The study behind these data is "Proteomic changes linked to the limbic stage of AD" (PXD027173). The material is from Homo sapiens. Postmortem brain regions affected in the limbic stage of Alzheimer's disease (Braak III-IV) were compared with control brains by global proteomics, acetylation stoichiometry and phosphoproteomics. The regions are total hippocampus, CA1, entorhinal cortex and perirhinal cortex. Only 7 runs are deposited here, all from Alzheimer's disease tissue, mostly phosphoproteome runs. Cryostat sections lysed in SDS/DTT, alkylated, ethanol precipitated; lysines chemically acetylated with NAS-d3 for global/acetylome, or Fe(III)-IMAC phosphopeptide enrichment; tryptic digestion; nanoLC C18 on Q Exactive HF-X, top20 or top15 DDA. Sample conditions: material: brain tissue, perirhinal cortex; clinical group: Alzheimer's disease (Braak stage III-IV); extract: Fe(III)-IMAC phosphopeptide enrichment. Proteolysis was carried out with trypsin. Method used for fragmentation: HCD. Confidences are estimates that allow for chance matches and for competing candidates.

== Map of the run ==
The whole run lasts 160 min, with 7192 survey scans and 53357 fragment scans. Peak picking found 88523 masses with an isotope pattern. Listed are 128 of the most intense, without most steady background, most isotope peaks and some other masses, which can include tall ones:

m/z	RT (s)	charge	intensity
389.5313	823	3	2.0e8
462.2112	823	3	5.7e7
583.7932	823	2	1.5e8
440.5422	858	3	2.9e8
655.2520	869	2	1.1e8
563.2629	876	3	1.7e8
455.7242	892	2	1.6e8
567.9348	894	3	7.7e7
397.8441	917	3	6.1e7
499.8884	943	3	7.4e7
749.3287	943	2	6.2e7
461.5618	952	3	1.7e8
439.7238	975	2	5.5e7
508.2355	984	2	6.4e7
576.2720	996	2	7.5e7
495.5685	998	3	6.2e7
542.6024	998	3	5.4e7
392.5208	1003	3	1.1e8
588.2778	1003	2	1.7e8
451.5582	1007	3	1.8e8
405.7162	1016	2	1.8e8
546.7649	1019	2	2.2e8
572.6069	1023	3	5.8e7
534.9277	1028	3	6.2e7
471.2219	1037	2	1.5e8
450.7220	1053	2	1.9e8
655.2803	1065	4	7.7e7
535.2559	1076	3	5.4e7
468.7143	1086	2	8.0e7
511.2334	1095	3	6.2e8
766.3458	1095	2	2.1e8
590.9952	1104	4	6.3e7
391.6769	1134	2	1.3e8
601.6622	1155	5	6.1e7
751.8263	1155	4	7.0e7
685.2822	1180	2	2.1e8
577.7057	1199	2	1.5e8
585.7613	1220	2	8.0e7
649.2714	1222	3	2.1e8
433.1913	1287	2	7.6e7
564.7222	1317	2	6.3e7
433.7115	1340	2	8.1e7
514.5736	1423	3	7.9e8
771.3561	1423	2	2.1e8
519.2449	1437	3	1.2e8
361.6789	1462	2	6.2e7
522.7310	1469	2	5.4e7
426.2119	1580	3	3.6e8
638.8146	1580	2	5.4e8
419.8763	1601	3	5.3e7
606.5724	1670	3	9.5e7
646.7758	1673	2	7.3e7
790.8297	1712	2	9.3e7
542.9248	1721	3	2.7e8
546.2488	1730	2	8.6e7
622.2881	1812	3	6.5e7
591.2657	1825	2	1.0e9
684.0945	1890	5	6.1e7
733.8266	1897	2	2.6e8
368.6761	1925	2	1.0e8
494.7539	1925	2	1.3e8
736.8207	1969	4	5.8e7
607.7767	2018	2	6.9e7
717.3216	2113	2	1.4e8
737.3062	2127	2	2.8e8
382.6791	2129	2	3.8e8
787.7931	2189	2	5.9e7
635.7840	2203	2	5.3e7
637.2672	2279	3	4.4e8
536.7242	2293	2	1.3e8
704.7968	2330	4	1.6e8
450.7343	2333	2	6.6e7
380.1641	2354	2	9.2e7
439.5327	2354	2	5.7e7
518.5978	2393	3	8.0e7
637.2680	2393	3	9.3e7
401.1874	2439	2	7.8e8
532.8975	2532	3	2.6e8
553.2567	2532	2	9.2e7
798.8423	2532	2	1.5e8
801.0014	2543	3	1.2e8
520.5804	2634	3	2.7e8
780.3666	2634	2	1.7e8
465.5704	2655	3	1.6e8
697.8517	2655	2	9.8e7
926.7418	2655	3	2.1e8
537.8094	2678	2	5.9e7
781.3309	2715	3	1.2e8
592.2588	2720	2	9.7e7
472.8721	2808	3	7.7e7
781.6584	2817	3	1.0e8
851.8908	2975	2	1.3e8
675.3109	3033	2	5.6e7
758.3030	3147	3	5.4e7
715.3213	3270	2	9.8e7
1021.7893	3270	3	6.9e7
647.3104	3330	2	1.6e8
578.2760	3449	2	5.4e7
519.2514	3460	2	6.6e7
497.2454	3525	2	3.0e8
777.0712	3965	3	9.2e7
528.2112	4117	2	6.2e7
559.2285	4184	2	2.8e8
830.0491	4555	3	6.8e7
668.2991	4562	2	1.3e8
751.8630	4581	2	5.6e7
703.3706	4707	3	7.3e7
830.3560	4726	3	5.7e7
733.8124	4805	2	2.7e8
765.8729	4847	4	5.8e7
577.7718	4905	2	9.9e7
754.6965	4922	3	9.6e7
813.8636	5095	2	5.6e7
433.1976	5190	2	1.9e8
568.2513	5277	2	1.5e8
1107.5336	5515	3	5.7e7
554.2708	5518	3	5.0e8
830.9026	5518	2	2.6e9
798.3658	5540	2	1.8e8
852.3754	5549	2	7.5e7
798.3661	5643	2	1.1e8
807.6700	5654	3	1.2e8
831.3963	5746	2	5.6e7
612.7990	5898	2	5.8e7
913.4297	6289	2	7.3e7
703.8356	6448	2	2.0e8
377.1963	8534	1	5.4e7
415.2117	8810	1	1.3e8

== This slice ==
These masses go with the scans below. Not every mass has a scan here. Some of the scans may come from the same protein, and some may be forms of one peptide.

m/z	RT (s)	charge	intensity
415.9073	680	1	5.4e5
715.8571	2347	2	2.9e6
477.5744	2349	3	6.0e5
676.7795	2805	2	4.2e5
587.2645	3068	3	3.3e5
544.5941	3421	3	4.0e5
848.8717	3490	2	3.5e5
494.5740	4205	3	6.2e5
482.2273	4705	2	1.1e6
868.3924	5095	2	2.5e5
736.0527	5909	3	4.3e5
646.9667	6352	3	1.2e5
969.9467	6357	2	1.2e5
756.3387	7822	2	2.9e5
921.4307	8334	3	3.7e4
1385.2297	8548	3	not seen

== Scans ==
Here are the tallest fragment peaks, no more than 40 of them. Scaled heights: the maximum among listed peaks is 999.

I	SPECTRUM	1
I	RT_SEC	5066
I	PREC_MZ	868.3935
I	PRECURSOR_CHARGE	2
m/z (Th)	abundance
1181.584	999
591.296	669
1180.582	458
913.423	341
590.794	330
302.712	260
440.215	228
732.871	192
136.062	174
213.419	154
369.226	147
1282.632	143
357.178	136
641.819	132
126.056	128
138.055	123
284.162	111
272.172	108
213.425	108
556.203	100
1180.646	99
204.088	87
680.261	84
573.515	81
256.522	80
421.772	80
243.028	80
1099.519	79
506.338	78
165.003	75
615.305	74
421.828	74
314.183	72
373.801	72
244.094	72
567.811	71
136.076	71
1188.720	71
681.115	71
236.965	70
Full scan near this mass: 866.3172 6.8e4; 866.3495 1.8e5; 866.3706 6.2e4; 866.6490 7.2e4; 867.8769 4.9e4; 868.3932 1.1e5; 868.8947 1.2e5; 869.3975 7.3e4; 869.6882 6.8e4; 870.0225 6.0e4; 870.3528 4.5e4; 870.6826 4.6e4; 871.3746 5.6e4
Rank 1: S(ph)SSLTPGIGGPDSMPPR (0.40) / SSS(ph)LTPGIGGPDSMPPR (0.20) / SSSLT(ph)PGIGGPDSMPPR (0.15) / SS(ph)SLTPGIGGPDSMPPR (0.10)
Protein: Protein shisa-7 (SHISA7, A6NL88)
Ions assigned (first sequence): 272.172 = y2+ | 369.226 = y3+ | 913.423 = y9+ | 1180.582 = y12+ | 590.794 = y12++ | 556.203 = b5+ | 732.871 = y15-NH3++ | 244.094 = b3-H3PO4+ | 357.178 = b4-H3PO4+

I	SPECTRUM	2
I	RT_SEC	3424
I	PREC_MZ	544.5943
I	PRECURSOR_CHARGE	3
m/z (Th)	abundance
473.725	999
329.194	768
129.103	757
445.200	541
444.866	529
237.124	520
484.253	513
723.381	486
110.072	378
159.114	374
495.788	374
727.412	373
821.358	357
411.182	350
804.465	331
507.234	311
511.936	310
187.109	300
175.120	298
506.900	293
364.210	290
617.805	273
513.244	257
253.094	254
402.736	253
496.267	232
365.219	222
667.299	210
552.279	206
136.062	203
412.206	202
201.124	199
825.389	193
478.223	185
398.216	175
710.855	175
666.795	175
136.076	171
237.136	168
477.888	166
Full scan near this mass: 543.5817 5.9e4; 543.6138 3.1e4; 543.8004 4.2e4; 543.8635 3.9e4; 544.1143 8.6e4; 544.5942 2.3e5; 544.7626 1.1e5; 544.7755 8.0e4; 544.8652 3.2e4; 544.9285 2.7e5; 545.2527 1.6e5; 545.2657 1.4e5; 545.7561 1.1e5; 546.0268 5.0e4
Rank 1: LSVHDMKPLDS(ph)PGR (0.99)
Protein: Thyroid receptor-interacting protein 11 (TRIP11, Q15643)
Ions assigned: 175.120 = y1+ | 329.194 = y3+ | 821.358 = y7+ | 411.182 = y7++ | 666.795 = y11++ | 444.866 = y11+++ | 477.888 = y12+++ | 506.900 = y13+++ | 201.124 = b2+ | 552.279 = b5+ | 398.216 = y4-H3PO4+ | 513.244 = y5-H3PO4+ | 723.381 = y7-H3PO4+ | 617.805 = y11-H3PO4++ | 710.855 = y13-H3PO4++ | 511.936 = precursor-H3PO4+++ | 110.072 = imm H | 445.200 = y11+++ 13C | 478.223 = y12+++ 13C | 507.234 = y13+++ 13C | 667.299 = y11++ 13C

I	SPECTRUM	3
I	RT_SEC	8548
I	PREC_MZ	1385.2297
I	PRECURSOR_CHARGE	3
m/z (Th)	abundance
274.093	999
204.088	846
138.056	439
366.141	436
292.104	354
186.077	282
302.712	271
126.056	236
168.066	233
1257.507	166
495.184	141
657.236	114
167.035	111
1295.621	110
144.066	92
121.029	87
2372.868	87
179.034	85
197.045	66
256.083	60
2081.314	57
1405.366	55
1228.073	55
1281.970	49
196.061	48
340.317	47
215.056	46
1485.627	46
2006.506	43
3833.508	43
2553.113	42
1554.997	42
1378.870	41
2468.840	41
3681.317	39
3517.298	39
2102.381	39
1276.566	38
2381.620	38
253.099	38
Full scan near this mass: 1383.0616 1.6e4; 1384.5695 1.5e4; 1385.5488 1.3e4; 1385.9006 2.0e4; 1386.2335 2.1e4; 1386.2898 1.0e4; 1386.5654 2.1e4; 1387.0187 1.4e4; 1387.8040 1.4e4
Rank 1: no confident match

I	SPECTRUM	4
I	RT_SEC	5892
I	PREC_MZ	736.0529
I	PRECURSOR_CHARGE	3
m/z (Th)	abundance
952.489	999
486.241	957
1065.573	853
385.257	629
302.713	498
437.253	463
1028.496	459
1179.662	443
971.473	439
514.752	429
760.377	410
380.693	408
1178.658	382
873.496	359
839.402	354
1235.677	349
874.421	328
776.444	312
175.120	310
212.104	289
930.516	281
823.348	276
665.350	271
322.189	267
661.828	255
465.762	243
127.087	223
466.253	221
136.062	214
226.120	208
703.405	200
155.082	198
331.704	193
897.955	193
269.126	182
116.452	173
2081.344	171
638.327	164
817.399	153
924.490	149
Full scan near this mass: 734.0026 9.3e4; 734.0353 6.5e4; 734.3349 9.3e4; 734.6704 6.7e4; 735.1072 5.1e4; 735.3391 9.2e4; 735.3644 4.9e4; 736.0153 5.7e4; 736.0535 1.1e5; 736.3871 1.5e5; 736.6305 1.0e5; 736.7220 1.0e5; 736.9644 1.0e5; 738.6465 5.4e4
Rank 1: ASLAASHSNLLLGPGGPPT(ph)PLR (0.99)
Protein: Protein shisa-7 (SHISA7, A6NL88)
Ions assigned: 175.120 = y1+ | 385.257 = y3+ | 760.377 = y6+ | 380.693 = y6++ | 817.399 = y7+ | 874.421 = y8+ | 971.473 = y9+ | 486.241 = y9++ | 1028.496 = y10+ | 514.752 = y10++ | 638.327 = b7+ | 839.402 = b9+ | 952.489 = b10+ | 1065.573 = b11+ | 1178.658 = b12+ | 1235.677 = b13+ | 331.704 = y6-H3PO4++ | 776.444 = y8-H3PO4+ | 873.496 = y9-H3PO4+ | 437.253 = y9-H3PO4++ | 930.516 = y10-H3PO4+ | 465.762 = y10-H3PO4++ | 924.490 = a10+ | 127.087 = int(GP-CO) | 155.082 = int(GP) | 212.104 = int(GPG) | 269.126 = int(GPGG) | 1179.662 = b12+ 13C

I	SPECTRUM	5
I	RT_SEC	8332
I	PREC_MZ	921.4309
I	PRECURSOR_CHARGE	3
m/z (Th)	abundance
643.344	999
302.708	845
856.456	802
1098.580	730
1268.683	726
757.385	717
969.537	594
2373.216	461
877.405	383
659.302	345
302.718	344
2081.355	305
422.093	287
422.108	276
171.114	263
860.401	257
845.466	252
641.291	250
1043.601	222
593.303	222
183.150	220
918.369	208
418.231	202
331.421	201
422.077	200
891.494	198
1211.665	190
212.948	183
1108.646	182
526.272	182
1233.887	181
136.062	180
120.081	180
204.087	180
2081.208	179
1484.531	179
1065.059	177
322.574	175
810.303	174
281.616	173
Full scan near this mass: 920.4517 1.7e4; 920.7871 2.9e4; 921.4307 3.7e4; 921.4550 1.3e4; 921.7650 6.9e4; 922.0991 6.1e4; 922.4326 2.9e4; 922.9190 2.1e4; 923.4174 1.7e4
Rank 1: S(ph)SGTASSVAFT(ph)PLQGLEIVNPQAAEK (0.30) / SSGTAS(ph)SVAFT(ph)PLQGLEIVNPQAAEK (0.20) / SS(ph)GTASSVAFT(ph)PLQGLEIVNPQAAEK (0.15) / SSGTASS(ph)VAFT(ph)PLQGLEIVNPQAAEK (0.15)
Protein: U4/U6 small nuclear ribonucleoprotein Prp31 (PRPF31, Q8WWY3), if the peptide is right
Ions assigned (first sequence): 418.231 = y4+ | 643.344 = y6+ | 757.385 = y7+ | 856.456 = y8+ | 969.537 = y9+ | 1098.580 = y10+ | 1211.665 = y11+ | 1268.683 = y12+ | 845.466 = y16-H3PO4++ | 659.302 = b8-H3PO4+ | 810.303 = b9-H2O+ | 877.405 = b10-H3PO4+ | 171.114 = int(VA) | 120.081 = imm F

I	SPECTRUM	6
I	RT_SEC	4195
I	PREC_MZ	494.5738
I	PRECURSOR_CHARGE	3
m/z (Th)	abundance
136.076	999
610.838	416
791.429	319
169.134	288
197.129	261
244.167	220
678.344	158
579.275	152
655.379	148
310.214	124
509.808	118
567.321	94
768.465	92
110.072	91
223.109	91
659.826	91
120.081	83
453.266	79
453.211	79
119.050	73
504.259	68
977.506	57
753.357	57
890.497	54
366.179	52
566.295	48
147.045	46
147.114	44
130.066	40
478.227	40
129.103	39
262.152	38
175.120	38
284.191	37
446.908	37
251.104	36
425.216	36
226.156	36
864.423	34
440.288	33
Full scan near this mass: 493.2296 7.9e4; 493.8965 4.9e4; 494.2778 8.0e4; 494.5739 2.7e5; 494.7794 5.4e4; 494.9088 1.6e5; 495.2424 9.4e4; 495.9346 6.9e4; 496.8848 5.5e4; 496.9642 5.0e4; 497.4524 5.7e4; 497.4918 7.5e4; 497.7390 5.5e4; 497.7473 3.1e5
Rank 1: YSDLHISQT(ph)LPK (0.75) / YSDLHIS(ph)QTLPK (0.25)
Protein: Kinase suppressor of Ras 2 (KSR2, Q6VAB6)
Ions assigned (first sequence): 147.114 = y1+ | 244.167 = y2+ | 753.357 = y6+ | 659.826 = y11++ | 251.104 = b2+ | 129.103 = y1-H2O+ | 226.156 = y2-H2O+ | 440.288 = y4-H3PO4+ | 655.379 = y6-H3PO4+ | 768.465 = y7-H3PO4+ | 425.216 = y7-NH3++ | 453.266 = y8-H3PO4++ | 509.808 = y9-H3PO4++ | 567.321 = y10-H3PO4++ | 610.838 = y11-H3PO4++ | 223.109 = a2+ | 366.179 = int(DLH) | 453.211 = int(SDLH) | 110.072 = imm H | 136.076 = imm Y

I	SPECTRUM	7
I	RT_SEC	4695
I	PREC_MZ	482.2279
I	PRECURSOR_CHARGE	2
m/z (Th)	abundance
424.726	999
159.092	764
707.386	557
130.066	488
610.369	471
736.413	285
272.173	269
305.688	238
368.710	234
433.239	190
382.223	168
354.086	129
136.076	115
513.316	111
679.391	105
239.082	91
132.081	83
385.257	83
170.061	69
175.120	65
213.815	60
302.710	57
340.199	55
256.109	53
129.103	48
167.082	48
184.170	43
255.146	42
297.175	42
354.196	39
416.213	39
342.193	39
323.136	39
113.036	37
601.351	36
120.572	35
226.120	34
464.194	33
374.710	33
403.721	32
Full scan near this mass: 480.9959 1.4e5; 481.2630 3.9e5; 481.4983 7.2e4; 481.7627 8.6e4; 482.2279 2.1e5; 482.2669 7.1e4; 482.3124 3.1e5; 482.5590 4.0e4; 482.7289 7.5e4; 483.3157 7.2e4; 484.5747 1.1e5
Rank 1: WS(ph)PQIPR (0.99)
Protein: Kinase suppressor of Ras 2 (KSR2, Q6VAB6)
Ions assigned: 175.120 = y1+ | 272.173 = y2+ | 385.257 = y3+ | 513.316 = y4+ | 610.369 = y5+ | 305.688 = y5++ | 354.086 = b2+ | 255.146 = y2-NH3+ | 297.175 = y5-NH3++ | 679.391 = y6-H3PO4+ | 340.199 = y6-H3PO4++ | 256.109 = b2-H3PO4+ | 433.239 = precursor-H3PO4++ | 226.120 = int(PQ) | 159.092 = imm W

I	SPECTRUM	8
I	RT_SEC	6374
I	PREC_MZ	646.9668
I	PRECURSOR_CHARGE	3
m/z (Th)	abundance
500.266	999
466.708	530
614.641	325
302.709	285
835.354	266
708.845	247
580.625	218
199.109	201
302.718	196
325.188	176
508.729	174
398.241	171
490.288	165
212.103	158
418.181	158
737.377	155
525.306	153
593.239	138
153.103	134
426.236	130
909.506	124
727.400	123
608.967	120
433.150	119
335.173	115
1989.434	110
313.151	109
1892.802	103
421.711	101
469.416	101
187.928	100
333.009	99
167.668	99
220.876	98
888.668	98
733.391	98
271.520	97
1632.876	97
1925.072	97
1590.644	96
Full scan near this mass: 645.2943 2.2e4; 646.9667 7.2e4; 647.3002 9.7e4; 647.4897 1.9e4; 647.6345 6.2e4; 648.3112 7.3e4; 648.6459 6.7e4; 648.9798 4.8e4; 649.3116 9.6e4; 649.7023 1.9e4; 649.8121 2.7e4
Rank 1: TPNIVTTVT(ph)PPGT(ph)PPMR (0.85) / TPNIVTT(ph)VTPPGT(ph)PPMR (0.10)
Protein: Kinase suppressor of Ras 2 (KSR2, Q6VAB6)
Ions assigned (first sequence): 500.266 = y4+ | 835.354 = y7+ | 418.181 = y7++ | 466.708 = y8++ | 199.109 = b2+ | 313.151 = b3+ | 426.236 = b4+ | 525.306 = b5+ | 727.400 = b7+ | 737.377 = y7-H3PO4+ | 909.506 = b9-H3PO4+ | 398.241 = a4+ | 212.103 = int(PN) | 325.188 = int(PNI) | 433.150 = int(T(ph)PPG)

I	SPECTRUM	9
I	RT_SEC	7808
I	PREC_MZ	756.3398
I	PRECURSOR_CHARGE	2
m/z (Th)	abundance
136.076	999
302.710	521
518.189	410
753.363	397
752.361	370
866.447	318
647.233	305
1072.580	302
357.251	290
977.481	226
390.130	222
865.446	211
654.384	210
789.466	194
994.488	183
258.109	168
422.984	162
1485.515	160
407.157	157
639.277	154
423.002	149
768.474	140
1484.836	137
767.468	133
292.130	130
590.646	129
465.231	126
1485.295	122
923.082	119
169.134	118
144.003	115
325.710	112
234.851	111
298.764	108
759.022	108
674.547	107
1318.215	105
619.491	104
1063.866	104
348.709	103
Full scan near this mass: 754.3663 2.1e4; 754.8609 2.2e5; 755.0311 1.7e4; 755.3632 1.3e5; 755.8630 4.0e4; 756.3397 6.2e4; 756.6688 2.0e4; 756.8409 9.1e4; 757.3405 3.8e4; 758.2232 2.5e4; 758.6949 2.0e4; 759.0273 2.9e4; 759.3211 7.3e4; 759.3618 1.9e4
Rank 1: (pyro)-QDYQEILDS(ph)PIK (0.99)
Protein: Solute carrier family 35 member G2 (SLC35G2, Q8TBE7)
Ions assigned: 357.251 = y3+ | 639.277 = y5+ | 752.361 = y6+ | 865.446 = y7+ | 994.488 = y8+ | 390.130 = b3+ | 518.189 = b4+ | 647.233 = b5+ | 654.384 = y6-H3PO4+ | 767.468 = y7-H3PO4+ | 258.109 = int(QE) | 292.130 = int(YQ) | 407.157 = int(DYQ) | 136.076 = imm Y

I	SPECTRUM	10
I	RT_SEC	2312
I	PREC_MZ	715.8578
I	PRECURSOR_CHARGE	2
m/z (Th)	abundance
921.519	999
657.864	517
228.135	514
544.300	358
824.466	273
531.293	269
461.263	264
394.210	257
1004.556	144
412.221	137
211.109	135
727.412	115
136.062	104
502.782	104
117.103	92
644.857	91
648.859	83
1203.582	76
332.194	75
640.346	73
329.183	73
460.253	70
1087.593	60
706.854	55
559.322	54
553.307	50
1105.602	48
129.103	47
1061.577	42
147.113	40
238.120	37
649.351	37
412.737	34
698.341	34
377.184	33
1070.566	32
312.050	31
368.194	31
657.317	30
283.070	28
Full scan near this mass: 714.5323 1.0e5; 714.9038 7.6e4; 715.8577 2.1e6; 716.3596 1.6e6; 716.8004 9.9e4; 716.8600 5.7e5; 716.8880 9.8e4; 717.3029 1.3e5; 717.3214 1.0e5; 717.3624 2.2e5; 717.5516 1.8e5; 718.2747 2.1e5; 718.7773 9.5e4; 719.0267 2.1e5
Rank 1: VQTT(ph)PPPAVQGQK (0.99)
Protein: AP2-associated protein kinase 1 (AAK1, Q2M2I8)
Ions assigned: 147.113 = y1+ | 332.194 = y3+ | 460.253 = y4+ | 559.322 = y5+ | 727.412 = y7+ | 824.466 = y8+ | 412.737 = y8++ | 921.519 = y9+ | 461.263 = y9++ | 1203.582 = y11+ | 228.135 = b2+ | 329.183 = b3+ | 129.103 = y1-H2O+ | 1004.556 = y10-H3PO4+ | 502.782 = y10-H3PO4++ | 1105.602 = y11-H3PO4+ | 553.307 = y11-H3PO4++ | 657.317 = y12-H2O++ | 211.109 = b2-NH3+ | 412.221 = b4-H3PO4+ | 706.854 = precursor-H2O++ | 283.070 = int(TT(ph))

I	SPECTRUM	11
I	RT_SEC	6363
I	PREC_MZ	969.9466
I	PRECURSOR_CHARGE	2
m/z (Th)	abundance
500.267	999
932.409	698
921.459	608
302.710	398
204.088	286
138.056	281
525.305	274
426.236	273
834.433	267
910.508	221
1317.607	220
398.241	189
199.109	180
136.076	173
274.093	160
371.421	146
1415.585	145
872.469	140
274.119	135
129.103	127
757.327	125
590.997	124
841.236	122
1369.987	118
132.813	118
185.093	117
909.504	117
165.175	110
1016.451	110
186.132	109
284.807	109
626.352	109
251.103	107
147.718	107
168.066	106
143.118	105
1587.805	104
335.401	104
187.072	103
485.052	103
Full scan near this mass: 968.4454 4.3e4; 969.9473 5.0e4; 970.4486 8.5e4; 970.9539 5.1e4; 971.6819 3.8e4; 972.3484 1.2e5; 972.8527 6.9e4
The same neutral mass as scan 8, in a different charge state and at about the same time. A modification may sit on another residue here, which would move the fragments between the two sites. The peaks in common include that scan's b2+, b4+, b5+ and y4+.
Rank 1: TPNIVTT(ph)VTPPGT(ph)PPMR (0.60) / TPNIVTTVT(ph)PPGT(ph)PPMR (0.20) / TPNIVT(ph)TVTPPGT(ph)PPMR (0.10)
Protein: Kinase suppressor of Ras 2 (KSR2, Q6VAB6)
Ions assigned (first sequence): 500.267 = y4+ | 932.409 = y8+ | 757.327 = y13++ | 199.109 = b2+ | 426.236 = b4+ | 525.305 = b5+ | 626.352 = b6+ | 834.433 = y8-H3PO4+ | 909.504 = b9-H3PO4+ | 398.241 = a4+

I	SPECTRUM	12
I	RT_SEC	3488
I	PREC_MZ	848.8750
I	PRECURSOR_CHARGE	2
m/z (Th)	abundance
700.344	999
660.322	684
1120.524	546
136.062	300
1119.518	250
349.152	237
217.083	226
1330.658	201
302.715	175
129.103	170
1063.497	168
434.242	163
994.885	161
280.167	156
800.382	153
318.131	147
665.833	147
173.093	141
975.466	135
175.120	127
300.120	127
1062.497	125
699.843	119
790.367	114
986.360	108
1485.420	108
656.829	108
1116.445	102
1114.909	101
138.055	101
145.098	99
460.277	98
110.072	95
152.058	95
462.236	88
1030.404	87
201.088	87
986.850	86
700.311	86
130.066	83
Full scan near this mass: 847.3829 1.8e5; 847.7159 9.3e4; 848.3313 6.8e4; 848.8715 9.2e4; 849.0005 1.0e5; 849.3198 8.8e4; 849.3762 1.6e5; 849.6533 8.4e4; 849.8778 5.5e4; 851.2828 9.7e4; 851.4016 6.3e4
Rank 1: EAS(ph)PLGSSVEPGTEEK (0.90)
Protein: NHS-like protein 2 (NHSL2, Q5HYW2)
Ions assigned: 660.322 = y6+ | 975.466 = y9+ | 1062.497 = y10+ | 1119.518 = y11+ | 201.088 = b2+ | 129.103 = y1-H2O+ | 699.843 = y14-H3PO4++ | 173.093 = a2+

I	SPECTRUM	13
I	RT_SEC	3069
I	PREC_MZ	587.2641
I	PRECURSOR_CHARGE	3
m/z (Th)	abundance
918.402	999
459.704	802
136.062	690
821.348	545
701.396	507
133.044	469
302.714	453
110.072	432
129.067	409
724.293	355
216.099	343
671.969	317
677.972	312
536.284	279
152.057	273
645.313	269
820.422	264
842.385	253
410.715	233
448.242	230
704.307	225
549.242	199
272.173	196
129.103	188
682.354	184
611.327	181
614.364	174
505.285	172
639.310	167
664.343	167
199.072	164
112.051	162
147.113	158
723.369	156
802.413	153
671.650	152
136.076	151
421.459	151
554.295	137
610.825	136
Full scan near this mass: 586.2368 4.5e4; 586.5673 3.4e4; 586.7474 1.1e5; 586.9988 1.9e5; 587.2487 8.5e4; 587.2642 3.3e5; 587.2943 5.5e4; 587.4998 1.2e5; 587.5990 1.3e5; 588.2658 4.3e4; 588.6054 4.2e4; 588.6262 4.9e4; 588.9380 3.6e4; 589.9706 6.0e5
Rank 1: AGGGPTLQC(cam)PPPSS(ph)PEK (0.80) / AGGGPTLQC(cam)PPPS(ph)SPEK (0.10)
Protein: Membrane-bound acylglycerophosphatidylinositol O-acyltransferase MBOAT7 (MBOAT7, Q96N66)
Ions assigned (first sequence): 147.113 = y1+ | 724.293 = y6+ | 821.348 = y7+ | 918.402 = y8+ | 459.704 = y8++ | 129.067 = b2+ | 554.295 = b7+ | 682.354 = b8+ | 842.385 = b9+ | 129.103 = y1-H2O+ | 723.369 = y7-H3PO4+ | 820.422 = y8-H3PO4+ | 410.715 = y8-H3PO4++ | 536.284 = b7-H2O+ | 664.343 = b8-H2O+ | 133.044 = imm C(cam)

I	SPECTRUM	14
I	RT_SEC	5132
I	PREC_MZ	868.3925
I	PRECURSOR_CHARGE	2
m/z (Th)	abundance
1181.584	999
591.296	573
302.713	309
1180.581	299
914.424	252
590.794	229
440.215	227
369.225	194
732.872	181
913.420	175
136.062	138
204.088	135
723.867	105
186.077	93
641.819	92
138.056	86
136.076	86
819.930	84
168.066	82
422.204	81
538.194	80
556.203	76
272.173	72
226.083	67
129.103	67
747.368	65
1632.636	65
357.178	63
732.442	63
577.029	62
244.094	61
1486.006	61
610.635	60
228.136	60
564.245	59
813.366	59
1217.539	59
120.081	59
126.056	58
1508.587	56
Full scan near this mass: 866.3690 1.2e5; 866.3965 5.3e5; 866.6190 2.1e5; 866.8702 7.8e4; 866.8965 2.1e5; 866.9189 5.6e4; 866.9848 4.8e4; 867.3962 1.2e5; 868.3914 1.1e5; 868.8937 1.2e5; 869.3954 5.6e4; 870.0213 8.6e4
Rank 1: S(ph)SSLTPGIGGPDSMPPR (0.35) / SSS(ph)LTPGIGGPDSMPPR (0.25) / SSSLT(ph)PGIGGPDSMPPR (0.15) / SS(ph)SLTPGIGGPDSMPPR (0.15)
Protein: Protein shisa-7 (SHISA7, A6NL88)
Ions assigned (first sequence): 272.173 = y2+ | 369.225 = y3+ | 913.420 = y9+ | 1180.581 = y12+ | 590.794 = y12++ | 556.203 = b5+ | 244.094 = b3-H3PO4+ | 357.178 = b4-H3PO4+ | 538.194 = b5-H2O+ | 228.136 = int(GIG)

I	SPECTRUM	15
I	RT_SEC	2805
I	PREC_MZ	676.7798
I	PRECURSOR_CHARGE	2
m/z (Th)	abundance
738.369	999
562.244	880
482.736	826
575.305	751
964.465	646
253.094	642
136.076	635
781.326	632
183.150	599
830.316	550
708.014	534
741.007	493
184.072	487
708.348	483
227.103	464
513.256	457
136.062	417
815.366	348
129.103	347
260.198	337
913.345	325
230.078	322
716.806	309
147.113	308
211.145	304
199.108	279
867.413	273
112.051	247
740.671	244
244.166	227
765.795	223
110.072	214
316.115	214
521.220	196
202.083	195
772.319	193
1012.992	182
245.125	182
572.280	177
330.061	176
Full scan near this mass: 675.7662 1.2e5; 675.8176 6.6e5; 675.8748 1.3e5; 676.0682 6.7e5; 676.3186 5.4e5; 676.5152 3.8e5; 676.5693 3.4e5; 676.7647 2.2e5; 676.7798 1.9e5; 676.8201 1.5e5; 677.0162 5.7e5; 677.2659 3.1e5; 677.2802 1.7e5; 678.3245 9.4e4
Rank 1: DNPLNEGT(ph)DAAR (0.90)
Protein: Synaptogyrin-1 (SYNGR1, O43759)
Ions assigned: 913.345 = y8+ | 562.244 = y10++ | 230.078 = b2+ | 572.280 = y6-H3PO4+ | 815.366 = y8-H3PO4+ | 513.256 = y10-H3PO4++ | 202.083 = a2+

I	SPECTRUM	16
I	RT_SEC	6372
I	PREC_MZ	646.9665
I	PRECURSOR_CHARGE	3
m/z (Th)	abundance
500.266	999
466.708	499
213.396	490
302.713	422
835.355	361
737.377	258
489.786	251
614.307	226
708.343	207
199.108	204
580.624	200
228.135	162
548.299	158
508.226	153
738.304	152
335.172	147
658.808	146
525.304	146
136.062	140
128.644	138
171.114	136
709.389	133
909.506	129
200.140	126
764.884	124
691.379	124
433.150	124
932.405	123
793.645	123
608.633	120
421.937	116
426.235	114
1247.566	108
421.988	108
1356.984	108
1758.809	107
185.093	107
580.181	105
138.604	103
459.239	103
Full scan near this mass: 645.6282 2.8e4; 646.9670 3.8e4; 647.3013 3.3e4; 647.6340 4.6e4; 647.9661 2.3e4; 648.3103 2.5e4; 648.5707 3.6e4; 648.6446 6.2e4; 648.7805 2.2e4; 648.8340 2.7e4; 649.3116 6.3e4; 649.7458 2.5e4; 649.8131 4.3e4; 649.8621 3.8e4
The same precursor as scan 8 and at about the same time. Shared peaks include scan 8's b2+, b4+, b5+, y4+, y7+ and y8++.
Rank 1: TPNIVTTVT(ph)PPGT(ph)PPMR (0.85) / TPNIVTT(ph)VTPPGT(ph)PPMR (0.10)
Protein: Kinase suppressor of Ras 2 (KSR2, Q6VAB6)
Ions assigned (first sequence): 500.266 = y4+ | 738.304 = y6+ | 835.355 = y7+ | 932.405 = y8+ | 466.708 = y8++ | 199.108 = b2+ | 426.235 = b4+ | 525.304 = b5+ | 737.377 = y7-H3PO4+ | 508.226 = y9-H3PO4++ | 658.808 = y12-H3PO4++ | 708.343 = y13-H3PO4++ | 764.884 = y14-H3PO4++ | 709.389 = b7-H2O+ | 909.506 = b9-H3PO4+ | 171.114 = a2+ | 614.307 = precursor-H3PO4+++ | 200.140 = int(NI-CO) | 228.135 = int(NI) | 433.150 = int(T(ph)PPG)

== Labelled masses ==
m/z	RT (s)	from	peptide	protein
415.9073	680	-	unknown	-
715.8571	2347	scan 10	VQTT(ph)PPPAVQGQK	AAK1
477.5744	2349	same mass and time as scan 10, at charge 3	VQTT(ph)PPPAVQGQK	AAK1
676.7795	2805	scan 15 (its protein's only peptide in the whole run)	DNPLNEGT(ph)DAAR	SYNGR1 (rests on one peptide)
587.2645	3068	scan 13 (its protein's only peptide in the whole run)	AGGGPTLQC(cam)PPPSS(ph)PEK (site uncertain)	MBOAT7 (rests on one peptide)
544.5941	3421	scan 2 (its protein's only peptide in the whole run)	LSVHDMKPLDS(ph)PGR	TRIP11 (rests on one peptide)
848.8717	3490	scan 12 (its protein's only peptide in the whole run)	EAS(ph)PLGSSVEPGTEEK	NHSL2 (rests on one peptide)
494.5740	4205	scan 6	YSDLHISQT(ph)LPK (site uncertain)	KSR2
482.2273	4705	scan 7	WS(ph)PQIPR	KSR2
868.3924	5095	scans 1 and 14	S(ph)SSLTPGIGGPDSMPPR (site uncertain)	SHISA7
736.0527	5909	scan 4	ASLAASHSNLLLGPGGPPT(ph)PLR	SHISA7
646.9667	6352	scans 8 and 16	TPNIVTTVT(ph)PPGT(ph)PPMR (site uncertain)	KSR2
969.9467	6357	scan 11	TPNIVTT(ph)VTPPGT(ph)PPMR (site uncertain)	KSR2
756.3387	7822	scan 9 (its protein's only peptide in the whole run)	(pyro)-QDYQEILDS(ph)PIK	SLC35G2 (rests on one peptide)
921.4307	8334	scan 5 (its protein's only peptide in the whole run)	S(ph)SGTASSVAFT(ph)PLQGLEIVNPQAAEK (only a guess)	PRPF31, if the peptide is right (rests on one peptide)
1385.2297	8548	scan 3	unknown	-

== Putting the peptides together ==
- Scans 1, 4 and 14: 2 peptides of Protein shisa-7 (SHISA7, A6NL88). These scans cover residues 245-261 and 445-466 of its 538 residues.
- Scans 6, 7, 8, 11 and 16: 3 peptides of Kinase suppressor of Ras 2 (KSR2, Q6VAB6). These scans cover residues 264-280, 398-404 and 489-500 of its 950 residues.